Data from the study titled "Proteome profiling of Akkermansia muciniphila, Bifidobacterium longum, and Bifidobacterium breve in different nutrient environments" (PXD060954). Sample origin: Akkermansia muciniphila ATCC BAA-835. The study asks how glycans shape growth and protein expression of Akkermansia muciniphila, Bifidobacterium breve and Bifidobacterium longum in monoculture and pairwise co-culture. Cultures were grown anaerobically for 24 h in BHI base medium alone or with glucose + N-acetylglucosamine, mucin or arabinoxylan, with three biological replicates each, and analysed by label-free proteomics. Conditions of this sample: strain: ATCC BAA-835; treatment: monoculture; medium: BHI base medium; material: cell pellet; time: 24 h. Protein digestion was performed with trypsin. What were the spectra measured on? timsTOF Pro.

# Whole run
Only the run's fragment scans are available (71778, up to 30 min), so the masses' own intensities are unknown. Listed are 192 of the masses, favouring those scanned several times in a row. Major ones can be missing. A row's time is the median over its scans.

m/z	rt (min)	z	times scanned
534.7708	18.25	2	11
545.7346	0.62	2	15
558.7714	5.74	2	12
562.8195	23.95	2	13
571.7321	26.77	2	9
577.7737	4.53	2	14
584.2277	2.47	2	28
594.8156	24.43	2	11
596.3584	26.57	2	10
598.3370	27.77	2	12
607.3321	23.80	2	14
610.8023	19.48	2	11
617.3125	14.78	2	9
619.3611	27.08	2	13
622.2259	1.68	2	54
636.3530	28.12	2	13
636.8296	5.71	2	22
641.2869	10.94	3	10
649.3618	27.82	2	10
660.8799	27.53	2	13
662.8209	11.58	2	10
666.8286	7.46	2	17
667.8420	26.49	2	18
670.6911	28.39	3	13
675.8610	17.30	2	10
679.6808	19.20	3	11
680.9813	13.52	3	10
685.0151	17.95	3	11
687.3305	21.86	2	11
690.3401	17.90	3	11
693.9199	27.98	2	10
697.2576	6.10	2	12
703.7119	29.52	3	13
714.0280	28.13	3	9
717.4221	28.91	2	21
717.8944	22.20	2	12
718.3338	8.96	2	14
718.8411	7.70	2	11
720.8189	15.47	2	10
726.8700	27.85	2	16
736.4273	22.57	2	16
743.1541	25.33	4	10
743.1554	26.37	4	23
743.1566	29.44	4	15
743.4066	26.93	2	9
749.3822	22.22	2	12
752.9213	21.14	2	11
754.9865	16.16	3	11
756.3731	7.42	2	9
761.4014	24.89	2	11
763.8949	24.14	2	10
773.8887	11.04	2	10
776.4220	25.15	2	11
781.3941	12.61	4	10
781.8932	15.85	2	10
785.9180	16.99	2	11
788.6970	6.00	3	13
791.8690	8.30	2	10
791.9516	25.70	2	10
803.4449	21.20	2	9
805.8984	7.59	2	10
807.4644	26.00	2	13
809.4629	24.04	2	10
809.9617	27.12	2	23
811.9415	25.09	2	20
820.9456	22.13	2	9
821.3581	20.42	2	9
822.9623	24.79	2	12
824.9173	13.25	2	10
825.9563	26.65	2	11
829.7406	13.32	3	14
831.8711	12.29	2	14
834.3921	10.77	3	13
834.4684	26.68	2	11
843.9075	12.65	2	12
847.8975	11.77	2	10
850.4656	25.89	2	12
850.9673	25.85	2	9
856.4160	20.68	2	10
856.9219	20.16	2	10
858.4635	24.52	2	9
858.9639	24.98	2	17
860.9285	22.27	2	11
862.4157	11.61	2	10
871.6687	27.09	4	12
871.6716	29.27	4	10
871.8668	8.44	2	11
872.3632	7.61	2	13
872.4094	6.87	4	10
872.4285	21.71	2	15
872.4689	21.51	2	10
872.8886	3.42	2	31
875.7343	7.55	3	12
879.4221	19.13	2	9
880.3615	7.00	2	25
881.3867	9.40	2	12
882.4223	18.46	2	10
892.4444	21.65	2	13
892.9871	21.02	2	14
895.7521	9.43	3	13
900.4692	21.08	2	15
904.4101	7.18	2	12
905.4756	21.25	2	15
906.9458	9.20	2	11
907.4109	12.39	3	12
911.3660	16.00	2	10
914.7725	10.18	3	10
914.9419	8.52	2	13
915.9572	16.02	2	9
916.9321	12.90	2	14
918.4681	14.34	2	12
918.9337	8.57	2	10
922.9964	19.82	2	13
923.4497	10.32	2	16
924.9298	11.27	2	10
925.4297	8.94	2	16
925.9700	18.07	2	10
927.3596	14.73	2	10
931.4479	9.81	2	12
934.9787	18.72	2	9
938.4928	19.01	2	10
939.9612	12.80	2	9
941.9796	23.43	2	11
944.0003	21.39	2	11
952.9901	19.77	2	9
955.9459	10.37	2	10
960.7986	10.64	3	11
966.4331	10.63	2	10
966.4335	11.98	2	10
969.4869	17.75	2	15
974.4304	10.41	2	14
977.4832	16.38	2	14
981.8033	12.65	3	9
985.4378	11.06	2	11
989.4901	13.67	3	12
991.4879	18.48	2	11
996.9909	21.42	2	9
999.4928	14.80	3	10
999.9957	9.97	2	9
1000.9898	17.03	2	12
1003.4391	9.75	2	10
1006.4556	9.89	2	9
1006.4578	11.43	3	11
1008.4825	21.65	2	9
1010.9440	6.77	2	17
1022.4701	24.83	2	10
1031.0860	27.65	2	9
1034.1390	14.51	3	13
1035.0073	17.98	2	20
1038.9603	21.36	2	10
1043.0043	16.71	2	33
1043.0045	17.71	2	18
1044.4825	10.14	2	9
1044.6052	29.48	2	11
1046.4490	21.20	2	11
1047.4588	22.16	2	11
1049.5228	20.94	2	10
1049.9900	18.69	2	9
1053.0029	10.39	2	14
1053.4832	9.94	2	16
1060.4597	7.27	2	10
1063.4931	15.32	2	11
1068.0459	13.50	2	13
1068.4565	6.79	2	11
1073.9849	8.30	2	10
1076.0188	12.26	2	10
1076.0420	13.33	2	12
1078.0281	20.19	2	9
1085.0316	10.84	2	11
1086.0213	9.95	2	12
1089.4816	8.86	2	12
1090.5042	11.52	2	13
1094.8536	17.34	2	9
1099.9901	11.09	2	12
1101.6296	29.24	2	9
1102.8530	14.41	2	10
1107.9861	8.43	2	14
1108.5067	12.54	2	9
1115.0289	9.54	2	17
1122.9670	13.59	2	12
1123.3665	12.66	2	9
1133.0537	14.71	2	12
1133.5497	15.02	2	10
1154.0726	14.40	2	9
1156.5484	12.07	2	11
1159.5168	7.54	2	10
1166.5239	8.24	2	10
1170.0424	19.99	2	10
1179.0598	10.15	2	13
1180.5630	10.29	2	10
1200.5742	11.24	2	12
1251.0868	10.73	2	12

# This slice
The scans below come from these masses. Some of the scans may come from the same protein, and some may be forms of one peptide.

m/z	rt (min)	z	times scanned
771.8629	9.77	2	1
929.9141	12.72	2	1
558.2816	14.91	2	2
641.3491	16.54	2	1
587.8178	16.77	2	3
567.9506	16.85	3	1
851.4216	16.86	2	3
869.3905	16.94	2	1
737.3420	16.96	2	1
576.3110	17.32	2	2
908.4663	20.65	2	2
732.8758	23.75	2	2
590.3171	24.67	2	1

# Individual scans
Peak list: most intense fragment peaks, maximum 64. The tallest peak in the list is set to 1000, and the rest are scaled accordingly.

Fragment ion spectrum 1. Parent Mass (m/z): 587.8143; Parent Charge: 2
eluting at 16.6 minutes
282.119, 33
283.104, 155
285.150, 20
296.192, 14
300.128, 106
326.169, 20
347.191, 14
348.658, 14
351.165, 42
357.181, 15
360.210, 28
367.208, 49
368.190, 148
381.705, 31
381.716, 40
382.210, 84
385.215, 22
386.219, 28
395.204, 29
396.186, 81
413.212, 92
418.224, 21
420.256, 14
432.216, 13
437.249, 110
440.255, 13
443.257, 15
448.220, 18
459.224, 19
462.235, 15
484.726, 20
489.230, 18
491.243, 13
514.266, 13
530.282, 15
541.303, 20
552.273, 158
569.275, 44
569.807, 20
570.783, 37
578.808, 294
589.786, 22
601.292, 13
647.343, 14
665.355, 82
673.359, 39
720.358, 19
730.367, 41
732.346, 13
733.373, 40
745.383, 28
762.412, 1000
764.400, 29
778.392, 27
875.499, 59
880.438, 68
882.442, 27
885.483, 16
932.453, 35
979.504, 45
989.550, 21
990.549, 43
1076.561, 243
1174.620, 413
Peak annotations: 282.12 -> b(3)-H2O+; 283.10 -> b(3)-NH3+; 300.13 -> b(3)+; 326.17 -> int. PID; 381.72 -> y(6)++; 382.21 -> int. GNLP; 395.20 -> b(4)-H2O+; 396.19 -> b(4)-NH3+; 413.21 -> b(4)+; 437.25 -> y(3)+; 489.23 -> int. PIDY; 552.27 -> y(4)+; 578.81 -> precursor-H2O++; 647.34 -> y(5)-H2O+; 665.36 -> y(5)+; 720.36 -> b(7)-H2O+; 745.38 -> y(6)-NH3+; 762.41 -> y(6)+; 875.50 -> y(7)+; 989.55 -> y(8)+; 1174.62 -> precursor+
Candidate sequences:
1. QGNLPIDYVR - 99%
Source protein: Alpha-galactosidase (Amuc_0855, B2UQF3)
Likely also present: VPVFDTVAEAK, 2+, precursor 588.32. Ions: 347.19 -> y(3)+; 733.37 -> y(7)+; 880.44 -> y(8)+; 979.50 -> y(9)+; 1076.56 -> y(10)+

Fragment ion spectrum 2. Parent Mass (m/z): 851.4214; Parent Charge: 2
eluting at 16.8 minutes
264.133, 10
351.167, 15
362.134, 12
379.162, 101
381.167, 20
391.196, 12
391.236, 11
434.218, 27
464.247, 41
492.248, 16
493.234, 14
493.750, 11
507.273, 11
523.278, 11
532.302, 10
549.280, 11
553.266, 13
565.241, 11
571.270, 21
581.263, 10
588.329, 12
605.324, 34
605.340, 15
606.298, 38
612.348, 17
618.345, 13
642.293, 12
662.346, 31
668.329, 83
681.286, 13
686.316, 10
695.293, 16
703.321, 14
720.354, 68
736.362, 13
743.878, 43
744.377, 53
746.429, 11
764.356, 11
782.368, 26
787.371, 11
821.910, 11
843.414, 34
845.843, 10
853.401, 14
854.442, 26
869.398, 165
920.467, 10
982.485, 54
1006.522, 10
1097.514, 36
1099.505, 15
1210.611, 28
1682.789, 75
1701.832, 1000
Peak annotations: 351.17 -> a(3)+; 362.13 -> b(3)-NH3+; 379.16 -> b(3)+; 434.22 -> y(3)+; 464.25 -> a(4)+; 492.25 -> b(4)+; 553.27 -> y(4)-H2O+; 571.27 -> y(4)+; 605.32 -> b(5)+; 662.35 -> y(11)++; 668.33 -> y(5)+; 703.32 -> b(6)-NH3+; 720.35 -> b(6)+; 743.88 -> y(12)++; 744.38 -> y(12)++ isotope; 764.36 -> b(13)++; 782.37 -> y(6)+; 869.40 -> y(7)+; 920.47 -> b(8)+; 982.49 -> y(8)+; 1097.51 -> y(9)+; 1210.61 -> y(10)+; 1701.83 -> precursor+
Candidate sequences:
1. SQYLLDLSNPHVC(cam)R - 99%
Source protein: Alpha-galactosidase (Amuc_0855, B2UQF3)

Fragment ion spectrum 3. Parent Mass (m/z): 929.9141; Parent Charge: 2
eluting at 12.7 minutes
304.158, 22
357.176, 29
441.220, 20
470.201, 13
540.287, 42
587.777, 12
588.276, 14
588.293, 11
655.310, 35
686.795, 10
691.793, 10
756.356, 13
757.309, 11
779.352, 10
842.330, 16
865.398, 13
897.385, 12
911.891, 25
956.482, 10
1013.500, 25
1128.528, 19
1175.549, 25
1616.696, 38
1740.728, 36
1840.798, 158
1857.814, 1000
Peak annotations: 304.16 -> y(2)+; 357.18 -> b(3)+; 441.22 -> y(3)+; 470.20 -> b(4)-H2O+; 540.29 -> y(4)+; 655.31 -> y(5)+; 756.36 -> y(6)+; 865.40 -> y(15)++; 956.48 -> y(8)+; 1013.50 -> y(9)+; 1128.53 -> y(10)+; 1616.70 -> y(14)+
Candidate sequences:
1. EINMNEDGSLTDVHER - 99%
Source protein: Alpha-galactosidase (Amuc_0855, B2UQF3)

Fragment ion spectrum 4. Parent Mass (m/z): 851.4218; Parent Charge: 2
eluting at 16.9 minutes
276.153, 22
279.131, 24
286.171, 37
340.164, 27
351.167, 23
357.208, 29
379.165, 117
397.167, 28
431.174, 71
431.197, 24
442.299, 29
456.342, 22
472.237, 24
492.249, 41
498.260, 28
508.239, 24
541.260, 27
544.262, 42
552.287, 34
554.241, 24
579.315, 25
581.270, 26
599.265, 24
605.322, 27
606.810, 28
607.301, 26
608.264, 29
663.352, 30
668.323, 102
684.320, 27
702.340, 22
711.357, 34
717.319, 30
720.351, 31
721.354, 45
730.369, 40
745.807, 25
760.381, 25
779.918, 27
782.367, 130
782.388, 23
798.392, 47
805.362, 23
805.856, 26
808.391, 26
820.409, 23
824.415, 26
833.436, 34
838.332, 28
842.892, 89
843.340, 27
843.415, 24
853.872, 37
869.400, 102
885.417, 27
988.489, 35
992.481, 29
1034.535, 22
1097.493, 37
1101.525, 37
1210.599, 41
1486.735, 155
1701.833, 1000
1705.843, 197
The same precursor as scan 2 and at about the same time. Shared peaks include that scan's b(4)+, b(5)+, b(6)+, y(5)+, y(6)+, y(7)+, y(9)+ and y(10)+.
Peak annotations: 351.17 -> a(3)+; 379.17 -> b(3)+; 397.17 -> int. HVC(cam); 492.25 -> b(4)+; 554.24 -> y(4)-NH3+; 605.32 -> b(5)+; 668.32 -> y(5)+; 702.34 -> b(6)-H2O+; 720.35 -> b(6)+; 782.37 -> y(6)+; 833.44 -> b(7)+; 842.89 -> precursor-NH3++; 869.40 -> y(7)+; 1034.54 -> b(9)+; 1097.49 -> y(9)+; 1210.60 -> y(10)+; 1486.74 -> y(12)+; 1701.83 -> precursor+
Candidate sequences:
1. SQYLLDLSNPHVC(cam)R - 99%
Source protein: Alpha-galactosidase (Amuc_0855, B2UQF3)

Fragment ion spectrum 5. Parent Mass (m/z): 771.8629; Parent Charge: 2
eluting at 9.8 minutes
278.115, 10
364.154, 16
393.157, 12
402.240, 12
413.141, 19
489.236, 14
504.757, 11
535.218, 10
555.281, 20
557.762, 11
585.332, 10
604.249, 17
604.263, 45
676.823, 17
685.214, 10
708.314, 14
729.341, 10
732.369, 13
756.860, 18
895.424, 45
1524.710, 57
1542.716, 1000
Peak annotations: 489.24 -> y(4)+; 504.76 -> y(8)++; 535.22 -> b(5)+; 555.28 -> y(9)++; 604.26 -> y(5)+; 732.37 -> y(6)+; 895.42 -> y(7)+; 1542.72 -> precursor+
Candidate sequences:
1. SSQMTLYKDEQGR - 90%
Source protein: Alpha-galactosidase (Amuc_0855, B2UQF3)

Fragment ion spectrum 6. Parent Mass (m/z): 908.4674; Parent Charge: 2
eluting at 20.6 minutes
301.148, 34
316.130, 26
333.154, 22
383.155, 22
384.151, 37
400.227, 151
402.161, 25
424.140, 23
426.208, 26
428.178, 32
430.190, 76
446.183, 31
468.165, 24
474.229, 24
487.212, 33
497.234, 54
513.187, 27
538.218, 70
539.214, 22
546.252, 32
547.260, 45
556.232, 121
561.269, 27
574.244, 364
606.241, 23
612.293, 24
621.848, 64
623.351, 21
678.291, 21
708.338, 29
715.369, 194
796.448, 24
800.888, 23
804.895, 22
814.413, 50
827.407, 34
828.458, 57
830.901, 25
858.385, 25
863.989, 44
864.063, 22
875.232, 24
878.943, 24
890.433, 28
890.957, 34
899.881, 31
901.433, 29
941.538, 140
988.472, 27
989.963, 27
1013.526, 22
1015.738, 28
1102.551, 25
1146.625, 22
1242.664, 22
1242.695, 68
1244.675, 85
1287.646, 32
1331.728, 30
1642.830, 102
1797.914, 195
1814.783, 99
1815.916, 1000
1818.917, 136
Peak annotations: 301.15 -> b(3)+; 400.23 -> y(4)+; 402.16 -> int. QEGS; 430.19 -> b(4)+; 487.21 -> b(5)+; 546.25 -> a(6)+; 556.23 -> b(6)-H2O+; 574.24 -> b(6)+; 621.85 -> y(12)++; 715.37 -> y(7)+; 828.46 -> y(8)+; 941.54 -> y(9)+; 988.47 -> b(10)+; 1242.70 -> y(12)+; 1815.92 -> precursor+
Candidate sequences:
1. TAQEGSPGFIISLDGPAR - 90%
Source protein: Alpha-galactosidase (Amuc_0855, B2UQF3)

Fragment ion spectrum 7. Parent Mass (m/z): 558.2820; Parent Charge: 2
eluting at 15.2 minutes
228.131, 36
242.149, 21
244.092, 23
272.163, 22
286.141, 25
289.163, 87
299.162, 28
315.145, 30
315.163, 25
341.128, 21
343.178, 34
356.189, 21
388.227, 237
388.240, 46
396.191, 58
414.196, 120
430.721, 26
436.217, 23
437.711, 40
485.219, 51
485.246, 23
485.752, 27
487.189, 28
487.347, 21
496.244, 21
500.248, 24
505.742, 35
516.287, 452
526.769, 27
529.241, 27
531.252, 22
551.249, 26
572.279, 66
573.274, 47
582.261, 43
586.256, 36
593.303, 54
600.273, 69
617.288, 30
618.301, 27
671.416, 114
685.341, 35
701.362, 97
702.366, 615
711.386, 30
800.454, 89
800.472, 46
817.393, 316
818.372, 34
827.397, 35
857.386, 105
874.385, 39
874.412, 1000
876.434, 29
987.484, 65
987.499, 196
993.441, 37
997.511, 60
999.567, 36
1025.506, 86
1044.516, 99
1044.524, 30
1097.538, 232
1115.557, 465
Peak annotations: 228.13 -> int. QV; 242.15 -> b(3)+; 286.14 -> int. LGD; 289.16 -> y(2)+; 315.15 -> int. WQ; 343.18 -> y(5)-NH3++; 388.23 -> y(3)+; 396.19 -> b(5)-H2O+; 414.20 -> b(5)+; 437.71 -> y(7)++; 485.25 -> y(8)-H2O++; 485.75 -> y(8)-H2O++ isotope; 487.19 -> int. GDWQ; 516.29 -> y(4)+; 529.24 -> int. DWQV; 572.28 -> a(6)+; 582.26 -> b(6)-H2O+; 600.27 -> b(6)+; 685.34 -> y(5)-NH3+; 702.37 -> y(5)+; 817.39 -> y(6)+; 827.40 -> b(8)+; 857.39 -> y(7)-NH3+; 874.41 -> y(7)+; 987.50 -> y(8)+; 1044.52 -> y(9)+; 1115.56 -> precursor+
Candidate sequences:
1. AGLGDWQVNR - 99%
Source protein: Alpha-galactosidase (Amuc_0855, B2UQF3)

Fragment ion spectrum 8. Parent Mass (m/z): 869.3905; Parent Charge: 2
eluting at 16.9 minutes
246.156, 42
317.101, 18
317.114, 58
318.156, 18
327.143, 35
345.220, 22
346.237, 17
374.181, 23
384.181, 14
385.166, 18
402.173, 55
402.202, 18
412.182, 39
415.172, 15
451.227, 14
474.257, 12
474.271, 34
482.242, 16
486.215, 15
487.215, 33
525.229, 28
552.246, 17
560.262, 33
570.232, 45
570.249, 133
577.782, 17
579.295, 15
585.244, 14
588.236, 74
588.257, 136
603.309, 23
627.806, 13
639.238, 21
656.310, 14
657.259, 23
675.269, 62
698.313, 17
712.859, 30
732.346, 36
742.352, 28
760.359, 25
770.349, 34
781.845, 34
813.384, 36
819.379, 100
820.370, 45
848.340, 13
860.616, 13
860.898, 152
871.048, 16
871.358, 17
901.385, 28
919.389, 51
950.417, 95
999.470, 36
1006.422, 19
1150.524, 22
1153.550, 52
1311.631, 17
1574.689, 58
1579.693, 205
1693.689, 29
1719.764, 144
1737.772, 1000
Peak annotations: 246.16 -> y(2)+; 327.14 -> b(3)-H2O+; 345.22 -> y(3)+; 374.18 -> a(4)+; 402.17 -> b(4)+; 474.26 -> y(4)+; 570.23 -> b(6)-H2O+; 588.24 -> b(6)+; 603.31 -> y(5)+; 657.26 -> b(7)-H2O+; 675.27 -> b(7)+; 732.35 -> y(6)+; 770.35 -> b(8)-H2O+; 781.85 -> y(14)-NH3++; 819.38 -> y(7)+; 901.39 -> b(9)-H2O+; 919.39 -> b(9)+; 950.42 -> y(8)+; 1006.42 -> b(10)+; 1150.52 -> y(10)+; 1579.69 -> y(14)+; 1737.77 -> precursor+
Candidate sequences:
1. GTWGGESLMSEEEVAR - 99%
Source protein: Alpha-galactosidase (Amuc_0855, B2UQF3)

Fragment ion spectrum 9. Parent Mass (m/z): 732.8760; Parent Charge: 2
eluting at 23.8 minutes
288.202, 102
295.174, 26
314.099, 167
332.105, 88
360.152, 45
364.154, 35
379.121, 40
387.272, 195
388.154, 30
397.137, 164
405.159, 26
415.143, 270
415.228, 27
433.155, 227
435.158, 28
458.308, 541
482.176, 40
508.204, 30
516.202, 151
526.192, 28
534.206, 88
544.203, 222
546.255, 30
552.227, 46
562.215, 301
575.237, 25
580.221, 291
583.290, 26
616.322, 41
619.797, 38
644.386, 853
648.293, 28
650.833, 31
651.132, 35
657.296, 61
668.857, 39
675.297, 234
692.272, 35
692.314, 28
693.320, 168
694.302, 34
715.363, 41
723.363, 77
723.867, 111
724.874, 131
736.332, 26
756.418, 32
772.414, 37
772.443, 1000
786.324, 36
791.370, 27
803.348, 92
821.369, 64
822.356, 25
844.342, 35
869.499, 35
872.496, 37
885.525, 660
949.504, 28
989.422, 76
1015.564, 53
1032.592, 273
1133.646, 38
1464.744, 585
Peak annotations: 288.20 -> y(2)+; 314.10 -> b(3)-H2O+; 332.11 -> b(3)+; 387.27 -> y(3)+; 405.16 -> a(4)+; 415.14 -> b(4)-H2O+; 433.16 -> b(4)+; 458.31 -> y(4)+; 552.23 -> a(5)+; 562.22 -> b(5)-H2O+; 580.22 -> b(5)+; 616.32 -> y(10)-NH3++; 644.39 -> y(5)+; 675.30 -> b(6)-H2O+; 693.32 -> b(6)+; 723.87 -> precursor-H2O++; 772.44 -> y(6)+; 803.35 -> b(7)-H2O+; 821.37 -> b(7)+; 885.53 -> y(7)+; 989.42 -> b(8)-H2O+; 1015.56 -> y(8)-NH3+; 1032.59 -> y(8)+; 1133.65 -> y(9)+; 1464.74 -> precursor+
Candidate sequences:
1. ESDTFLQWAVIR - 99%
Source protein: Alpha-galactosidase (Amuc_0855, B2UQF3)

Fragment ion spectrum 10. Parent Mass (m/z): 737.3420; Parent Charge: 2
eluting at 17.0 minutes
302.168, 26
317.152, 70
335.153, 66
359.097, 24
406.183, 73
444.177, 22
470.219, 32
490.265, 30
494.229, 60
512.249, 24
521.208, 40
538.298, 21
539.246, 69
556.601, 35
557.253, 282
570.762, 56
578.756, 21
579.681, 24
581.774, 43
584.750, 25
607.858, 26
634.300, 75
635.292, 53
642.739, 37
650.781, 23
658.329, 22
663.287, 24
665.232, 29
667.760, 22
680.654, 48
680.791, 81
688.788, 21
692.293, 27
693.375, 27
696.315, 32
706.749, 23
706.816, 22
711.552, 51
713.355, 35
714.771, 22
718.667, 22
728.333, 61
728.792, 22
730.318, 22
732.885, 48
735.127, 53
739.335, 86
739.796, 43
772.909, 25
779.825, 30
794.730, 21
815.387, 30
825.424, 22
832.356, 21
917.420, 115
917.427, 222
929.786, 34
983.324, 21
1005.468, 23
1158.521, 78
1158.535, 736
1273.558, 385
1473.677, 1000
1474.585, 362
Peak annotations: 335.15 -> y(2)+; 406.18 -> y(3)+; 470.22 -> b(5)+; 494.23 -> y(8)-NH3++; 512.25 -> int. PWLD; 521.21 -> y(4)+; 539.25 -> b(6)-H2O+; 557.25 -> b(6)+; 570.76 -> y(10)-H2O++; 634.30 -> y(5)+; 680.79 -> y(12)++; 728.33 -> precursor-H2O++; 917.43 -> y(7)+; 1158.54 -> y(10)+; 1273.56 -> y(11)+; 1473.68 -> precursor+
Candidate sequences:
1. ISDPGSPWLDAC(cam)R - 99%
Source protein: Alpha-galactosidase (Amuc_0855, B2UQF3)

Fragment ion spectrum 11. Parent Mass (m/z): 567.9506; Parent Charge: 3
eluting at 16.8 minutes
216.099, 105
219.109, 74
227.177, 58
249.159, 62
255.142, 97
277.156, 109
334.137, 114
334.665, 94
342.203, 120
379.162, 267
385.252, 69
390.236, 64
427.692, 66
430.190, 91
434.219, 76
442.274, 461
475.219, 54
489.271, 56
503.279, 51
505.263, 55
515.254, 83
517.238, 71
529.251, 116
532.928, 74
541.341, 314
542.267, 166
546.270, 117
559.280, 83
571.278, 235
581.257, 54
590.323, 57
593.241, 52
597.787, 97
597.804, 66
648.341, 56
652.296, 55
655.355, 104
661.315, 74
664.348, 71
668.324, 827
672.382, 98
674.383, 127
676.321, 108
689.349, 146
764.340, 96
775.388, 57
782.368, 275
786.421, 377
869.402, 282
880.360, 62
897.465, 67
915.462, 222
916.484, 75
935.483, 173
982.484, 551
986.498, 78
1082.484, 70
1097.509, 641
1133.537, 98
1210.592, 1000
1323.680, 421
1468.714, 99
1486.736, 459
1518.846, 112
Same neutral mass as scan 4, in a different charge state and at about the same time. Shared peaks include scan 4's b(3)+, y(5)+, y(6)+, y(7)+, y(9)+, y(10)+ and y(12)+.
Peak annotations: 216.10 -> b(2)+; 227.18 -> int. LL; 249.16 -> int. YL-CO; 277.16 -> int. YL; 334.67 -> y(5)++; 342.20 -> int. LLD; 379.16 -> b(3)+; 390.24 -> int. YLL; 430.19 -> int. DLSN; 434.22 -> y(3)+; 475.22 -> b(4)-NH3+; 505.26 -> int. YLLD; 571.28 -> y(4)+; 668.32 -> y(5)+; 782.37 -> y(6)+; 869.40 -> y(7)+; 982.48 -> y(8)+; 1097.51 -> y(9)+; 1210.59 -> y(10)+; 1323.68 -> y(11)+; 1468.71 -> y(12)-H2O+; 1486.74 -> y(12)+
Candidate sequences:
1. SQYLLDLSNPHVC(cam)R - 99%
Source protein: Alpha-galactosidase (Amuc_0855, B2UQF3)
Likely also present: FAENMVGLPR, 2+, precursor 567.29. Ions: 385.25 -> y(3)+; 442.27 -> y(4)+; 541.34 -> y(5)+; 593.24 -> b(5)+; 672.38 -> y(6)+; 786.42 -> y(7)+; 915.46 -> y(8)+; 986.50 -> y(9)+

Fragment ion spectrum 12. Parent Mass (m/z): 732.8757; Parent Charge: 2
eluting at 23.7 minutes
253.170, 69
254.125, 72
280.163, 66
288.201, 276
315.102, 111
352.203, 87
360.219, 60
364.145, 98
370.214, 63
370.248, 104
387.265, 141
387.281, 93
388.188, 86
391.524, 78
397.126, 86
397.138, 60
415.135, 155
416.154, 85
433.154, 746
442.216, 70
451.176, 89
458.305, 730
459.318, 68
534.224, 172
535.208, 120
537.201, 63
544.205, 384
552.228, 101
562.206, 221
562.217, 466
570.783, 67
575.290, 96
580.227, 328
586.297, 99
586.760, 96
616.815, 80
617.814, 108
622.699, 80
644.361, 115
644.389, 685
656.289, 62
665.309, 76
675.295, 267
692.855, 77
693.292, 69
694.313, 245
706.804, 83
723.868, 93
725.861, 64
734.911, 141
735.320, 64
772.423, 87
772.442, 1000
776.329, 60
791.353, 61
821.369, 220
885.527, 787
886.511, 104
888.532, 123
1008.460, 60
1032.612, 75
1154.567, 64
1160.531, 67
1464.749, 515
Same precursor as scan 9 and at about the same time. The peaks in common include that scan's b(7)+, y(2)+, y(3)+, y(4)+, y(5)+, y(6)+, y(7)+ and y(8)+.
Peak annotations: 288.20 -> y(2)+; 370.25 -> y(3)-NH3+; 387.27 -> y(3)+; 433.15 -> b(4)+; 458.31 -> y(4)+; 552.23 -> a(5)+; 562.22 -> b(5)-H2O+; 580.23 -> b(5)+; 644.39 -> y(5)+; 675.30 -> b(6)-H2O+; 723.87 -> precursor-H2O++; 772.44 -> y(6)+; 821.37 -> b(7)+; 885.53 -> y(7)+; 1032.61 -> y(8)+; 1160.53 -> b(10)-NH3+; 1464.75 -> precursor+
Candidate sequences:
1. ESDTFLQWAVIR - 99%
Source protein: Alpha-galactosidase (Amuc_0855, B2UQF3)

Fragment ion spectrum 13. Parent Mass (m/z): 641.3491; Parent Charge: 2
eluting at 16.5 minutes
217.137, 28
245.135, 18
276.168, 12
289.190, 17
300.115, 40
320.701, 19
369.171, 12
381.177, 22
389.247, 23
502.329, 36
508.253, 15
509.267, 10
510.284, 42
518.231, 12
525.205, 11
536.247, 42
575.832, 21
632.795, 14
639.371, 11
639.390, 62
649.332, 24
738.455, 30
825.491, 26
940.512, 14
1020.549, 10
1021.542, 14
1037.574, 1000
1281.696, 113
Peak annotations: 217.14 -> a(2)+; 245.14 -> b(2)+; 276.17 -> y(2)+; 389.25 -> y(3)+; 502.33 -> y(4)+; 510.28 -> y(9)-H2O++; 536.25 -> int. PDSVH; 575.83 -> y(10)++; 639.39 -> y(5)+; 738.46 -> y(6)+; 825.49 -> y(7)+; 940.51 -> y(8)+; 1020.55 -> y(9)-NH3+; 1037.57 -> y(9)+; 1281.70 -> precursor+
Candidate sequences:
1. MIPDSVHLLTR - 99%
Source protein: Alpha-galactosidase (Amuc_0855, B2UQF3)

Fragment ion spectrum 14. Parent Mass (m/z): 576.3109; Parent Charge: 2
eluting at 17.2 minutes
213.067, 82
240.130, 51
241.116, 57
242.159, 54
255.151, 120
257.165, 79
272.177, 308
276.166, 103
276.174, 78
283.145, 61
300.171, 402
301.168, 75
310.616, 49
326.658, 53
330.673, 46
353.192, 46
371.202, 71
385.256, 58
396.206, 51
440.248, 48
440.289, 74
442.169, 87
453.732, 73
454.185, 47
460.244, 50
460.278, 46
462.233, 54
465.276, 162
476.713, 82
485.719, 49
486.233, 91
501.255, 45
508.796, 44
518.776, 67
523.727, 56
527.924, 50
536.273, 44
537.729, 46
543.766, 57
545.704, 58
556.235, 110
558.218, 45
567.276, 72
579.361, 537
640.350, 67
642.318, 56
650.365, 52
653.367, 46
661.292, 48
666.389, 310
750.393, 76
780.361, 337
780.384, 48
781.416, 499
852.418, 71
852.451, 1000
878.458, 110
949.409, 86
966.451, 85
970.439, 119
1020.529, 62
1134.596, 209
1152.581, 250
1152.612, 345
Peak annotations: 272.18 -> a(2)+; 300.17 -> b(2)+; 353.19 -> b(3)-H2O+; 371.20 -> b(3)+; 385.26 -> y(3)+; 465.28 -> y(4)-NH3+; 486.23 -> b(4)+; 579.36 -> y(5)+; 666.39 -> y(6)+; 781.42 -> y(7)+; 852.45 -> y(8)+
Candidate sequences:
1. WLADSPPPLR - 99%
Source protein: Alpha-galactosidase (Amuc_0855, B2UQF3)

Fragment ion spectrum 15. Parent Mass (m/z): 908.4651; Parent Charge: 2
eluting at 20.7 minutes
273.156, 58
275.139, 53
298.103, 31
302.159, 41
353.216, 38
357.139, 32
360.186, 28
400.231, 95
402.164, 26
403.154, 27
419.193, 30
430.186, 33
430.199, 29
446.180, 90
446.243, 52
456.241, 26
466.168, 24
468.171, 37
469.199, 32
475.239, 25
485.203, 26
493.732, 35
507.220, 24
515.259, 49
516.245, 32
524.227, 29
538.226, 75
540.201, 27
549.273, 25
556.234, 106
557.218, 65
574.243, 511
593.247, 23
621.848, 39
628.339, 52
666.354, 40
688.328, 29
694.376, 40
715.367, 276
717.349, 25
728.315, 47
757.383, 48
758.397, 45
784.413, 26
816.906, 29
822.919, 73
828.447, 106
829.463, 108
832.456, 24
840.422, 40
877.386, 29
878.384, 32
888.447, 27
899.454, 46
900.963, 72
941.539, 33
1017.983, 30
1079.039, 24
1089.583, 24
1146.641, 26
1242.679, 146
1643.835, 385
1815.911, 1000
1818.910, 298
The same precursor as scan 6 and at about the same time. Recurring here: that scan's b(4)+, b(6)+, y(4)+, y(7)+, y(8)+, y(9)+, y(12)+ and y(12)++.
Peak annotations: 273.16 -> a(3)+; 400.23 -> y(4)+; 402.16 -> int. QEGS; 430.20 -> b(4)+; 469.20 -> b(5)-H2O+; 515.26 -> y(5)+; 556.23 -> b(6)-H2O+; 557.22 -> b(6)-NH3+; 574.24 -> b(6)+; 621.85 -> y(12)++; 628.34 -> y(6)+; 715.37 -> y(7)+; 728.32 -> b(8)+; 758.40 -> y(15)++; 828.45 -> y(8)+; 899.45 -> precursor-H2O++; 941.54 -> y(9)+; 1242.68 -> y(12)+; 1643.84 -> y(16)+; 1815.91 -> precursor+
Candidate sequences:
1. TAQEGSPGFIISLDGPAR - 99%
Source protein: Alpha-galactosidase (Amuc_0855, B2UQF3)

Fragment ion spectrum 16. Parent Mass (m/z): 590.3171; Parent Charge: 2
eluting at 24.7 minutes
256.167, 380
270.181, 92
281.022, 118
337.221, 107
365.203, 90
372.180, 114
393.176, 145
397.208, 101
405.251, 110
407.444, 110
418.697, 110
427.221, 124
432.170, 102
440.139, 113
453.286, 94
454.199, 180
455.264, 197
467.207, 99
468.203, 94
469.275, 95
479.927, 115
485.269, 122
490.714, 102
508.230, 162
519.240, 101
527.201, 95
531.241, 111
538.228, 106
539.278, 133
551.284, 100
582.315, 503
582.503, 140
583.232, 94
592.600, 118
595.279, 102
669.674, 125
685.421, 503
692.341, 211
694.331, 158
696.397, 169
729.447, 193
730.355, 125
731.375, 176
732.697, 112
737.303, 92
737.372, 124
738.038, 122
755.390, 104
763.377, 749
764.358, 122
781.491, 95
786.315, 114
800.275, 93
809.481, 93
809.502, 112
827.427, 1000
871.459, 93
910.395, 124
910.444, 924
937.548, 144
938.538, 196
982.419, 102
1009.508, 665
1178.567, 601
Peak annotations: 270.18 -> b(3)+; 393.18 -> y(3)+; 692.34 -> y(5)+; 763.38 -> y(6)+; 910.44 -> y(7)+; 1009.51 -> y(8)+
Candidate sequences:
1. AVVFAWLMDK - 90%
Source protein: Alpha-galactosidase (Amuc_0855, B2UQF3)

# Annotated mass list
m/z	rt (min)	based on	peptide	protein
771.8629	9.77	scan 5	SSQMTLYKDEQGR	Alpha-galactosidase (B2UQF3)
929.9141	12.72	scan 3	EINMNEDGSLTDVHER	Alpha-galactosidase (B2UQF3)
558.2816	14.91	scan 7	AGLGDWQVNR	Alpha-galactosidase (B2UQF3)
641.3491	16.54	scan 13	MIPDSVHLLTR	Alpha-galactosidase (B2UQF3)
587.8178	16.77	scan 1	QGNLPIDYVR	Alpha-galactosidase (B2UQF3)
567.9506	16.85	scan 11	SQYLLDLSNPHVC(cam)R	Alpha-galactosidase (B2UQF3)
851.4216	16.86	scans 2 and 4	SQYLLDLSNPHVC(cam)R	Alpha-galactosidase (B2UQF3)
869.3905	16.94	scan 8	GTWGGESLMSEEEVAR	Alpha-galactosidase (B2UQF3)
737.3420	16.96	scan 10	ISDPGSPWLDAC(cam)R	Alpha-galactosidase (B2UQF3)
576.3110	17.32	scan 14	WLADSPPPLR	Alpha-galactosidase (B2UQF3)
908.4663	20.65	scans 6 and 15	TAQEGSPGFIISLDGPAR	Alpha-galactosidase (B2UQF3)
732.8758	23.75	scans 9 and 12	ESDTFLQWAVIR	Alpha-galactosidase (B2UQF3)
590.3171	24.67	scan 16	AVVFAWLMDK	Alpha-galactosidase (B2UQF3)

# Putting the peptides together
- Scans 1, 2, 3, 4, 5, 6, 7, 8, 9, 10, 11, 12, 13, 14, 15 and 16: 12 peptides of Alpha-galactosidase (Amuc_0855, B2UQF3). These scans cover residues 1-24, 122-133, 164-179, 193-210, 349-358, 415-428, 455-477, 631-650 and 664-679 of its 716 residues.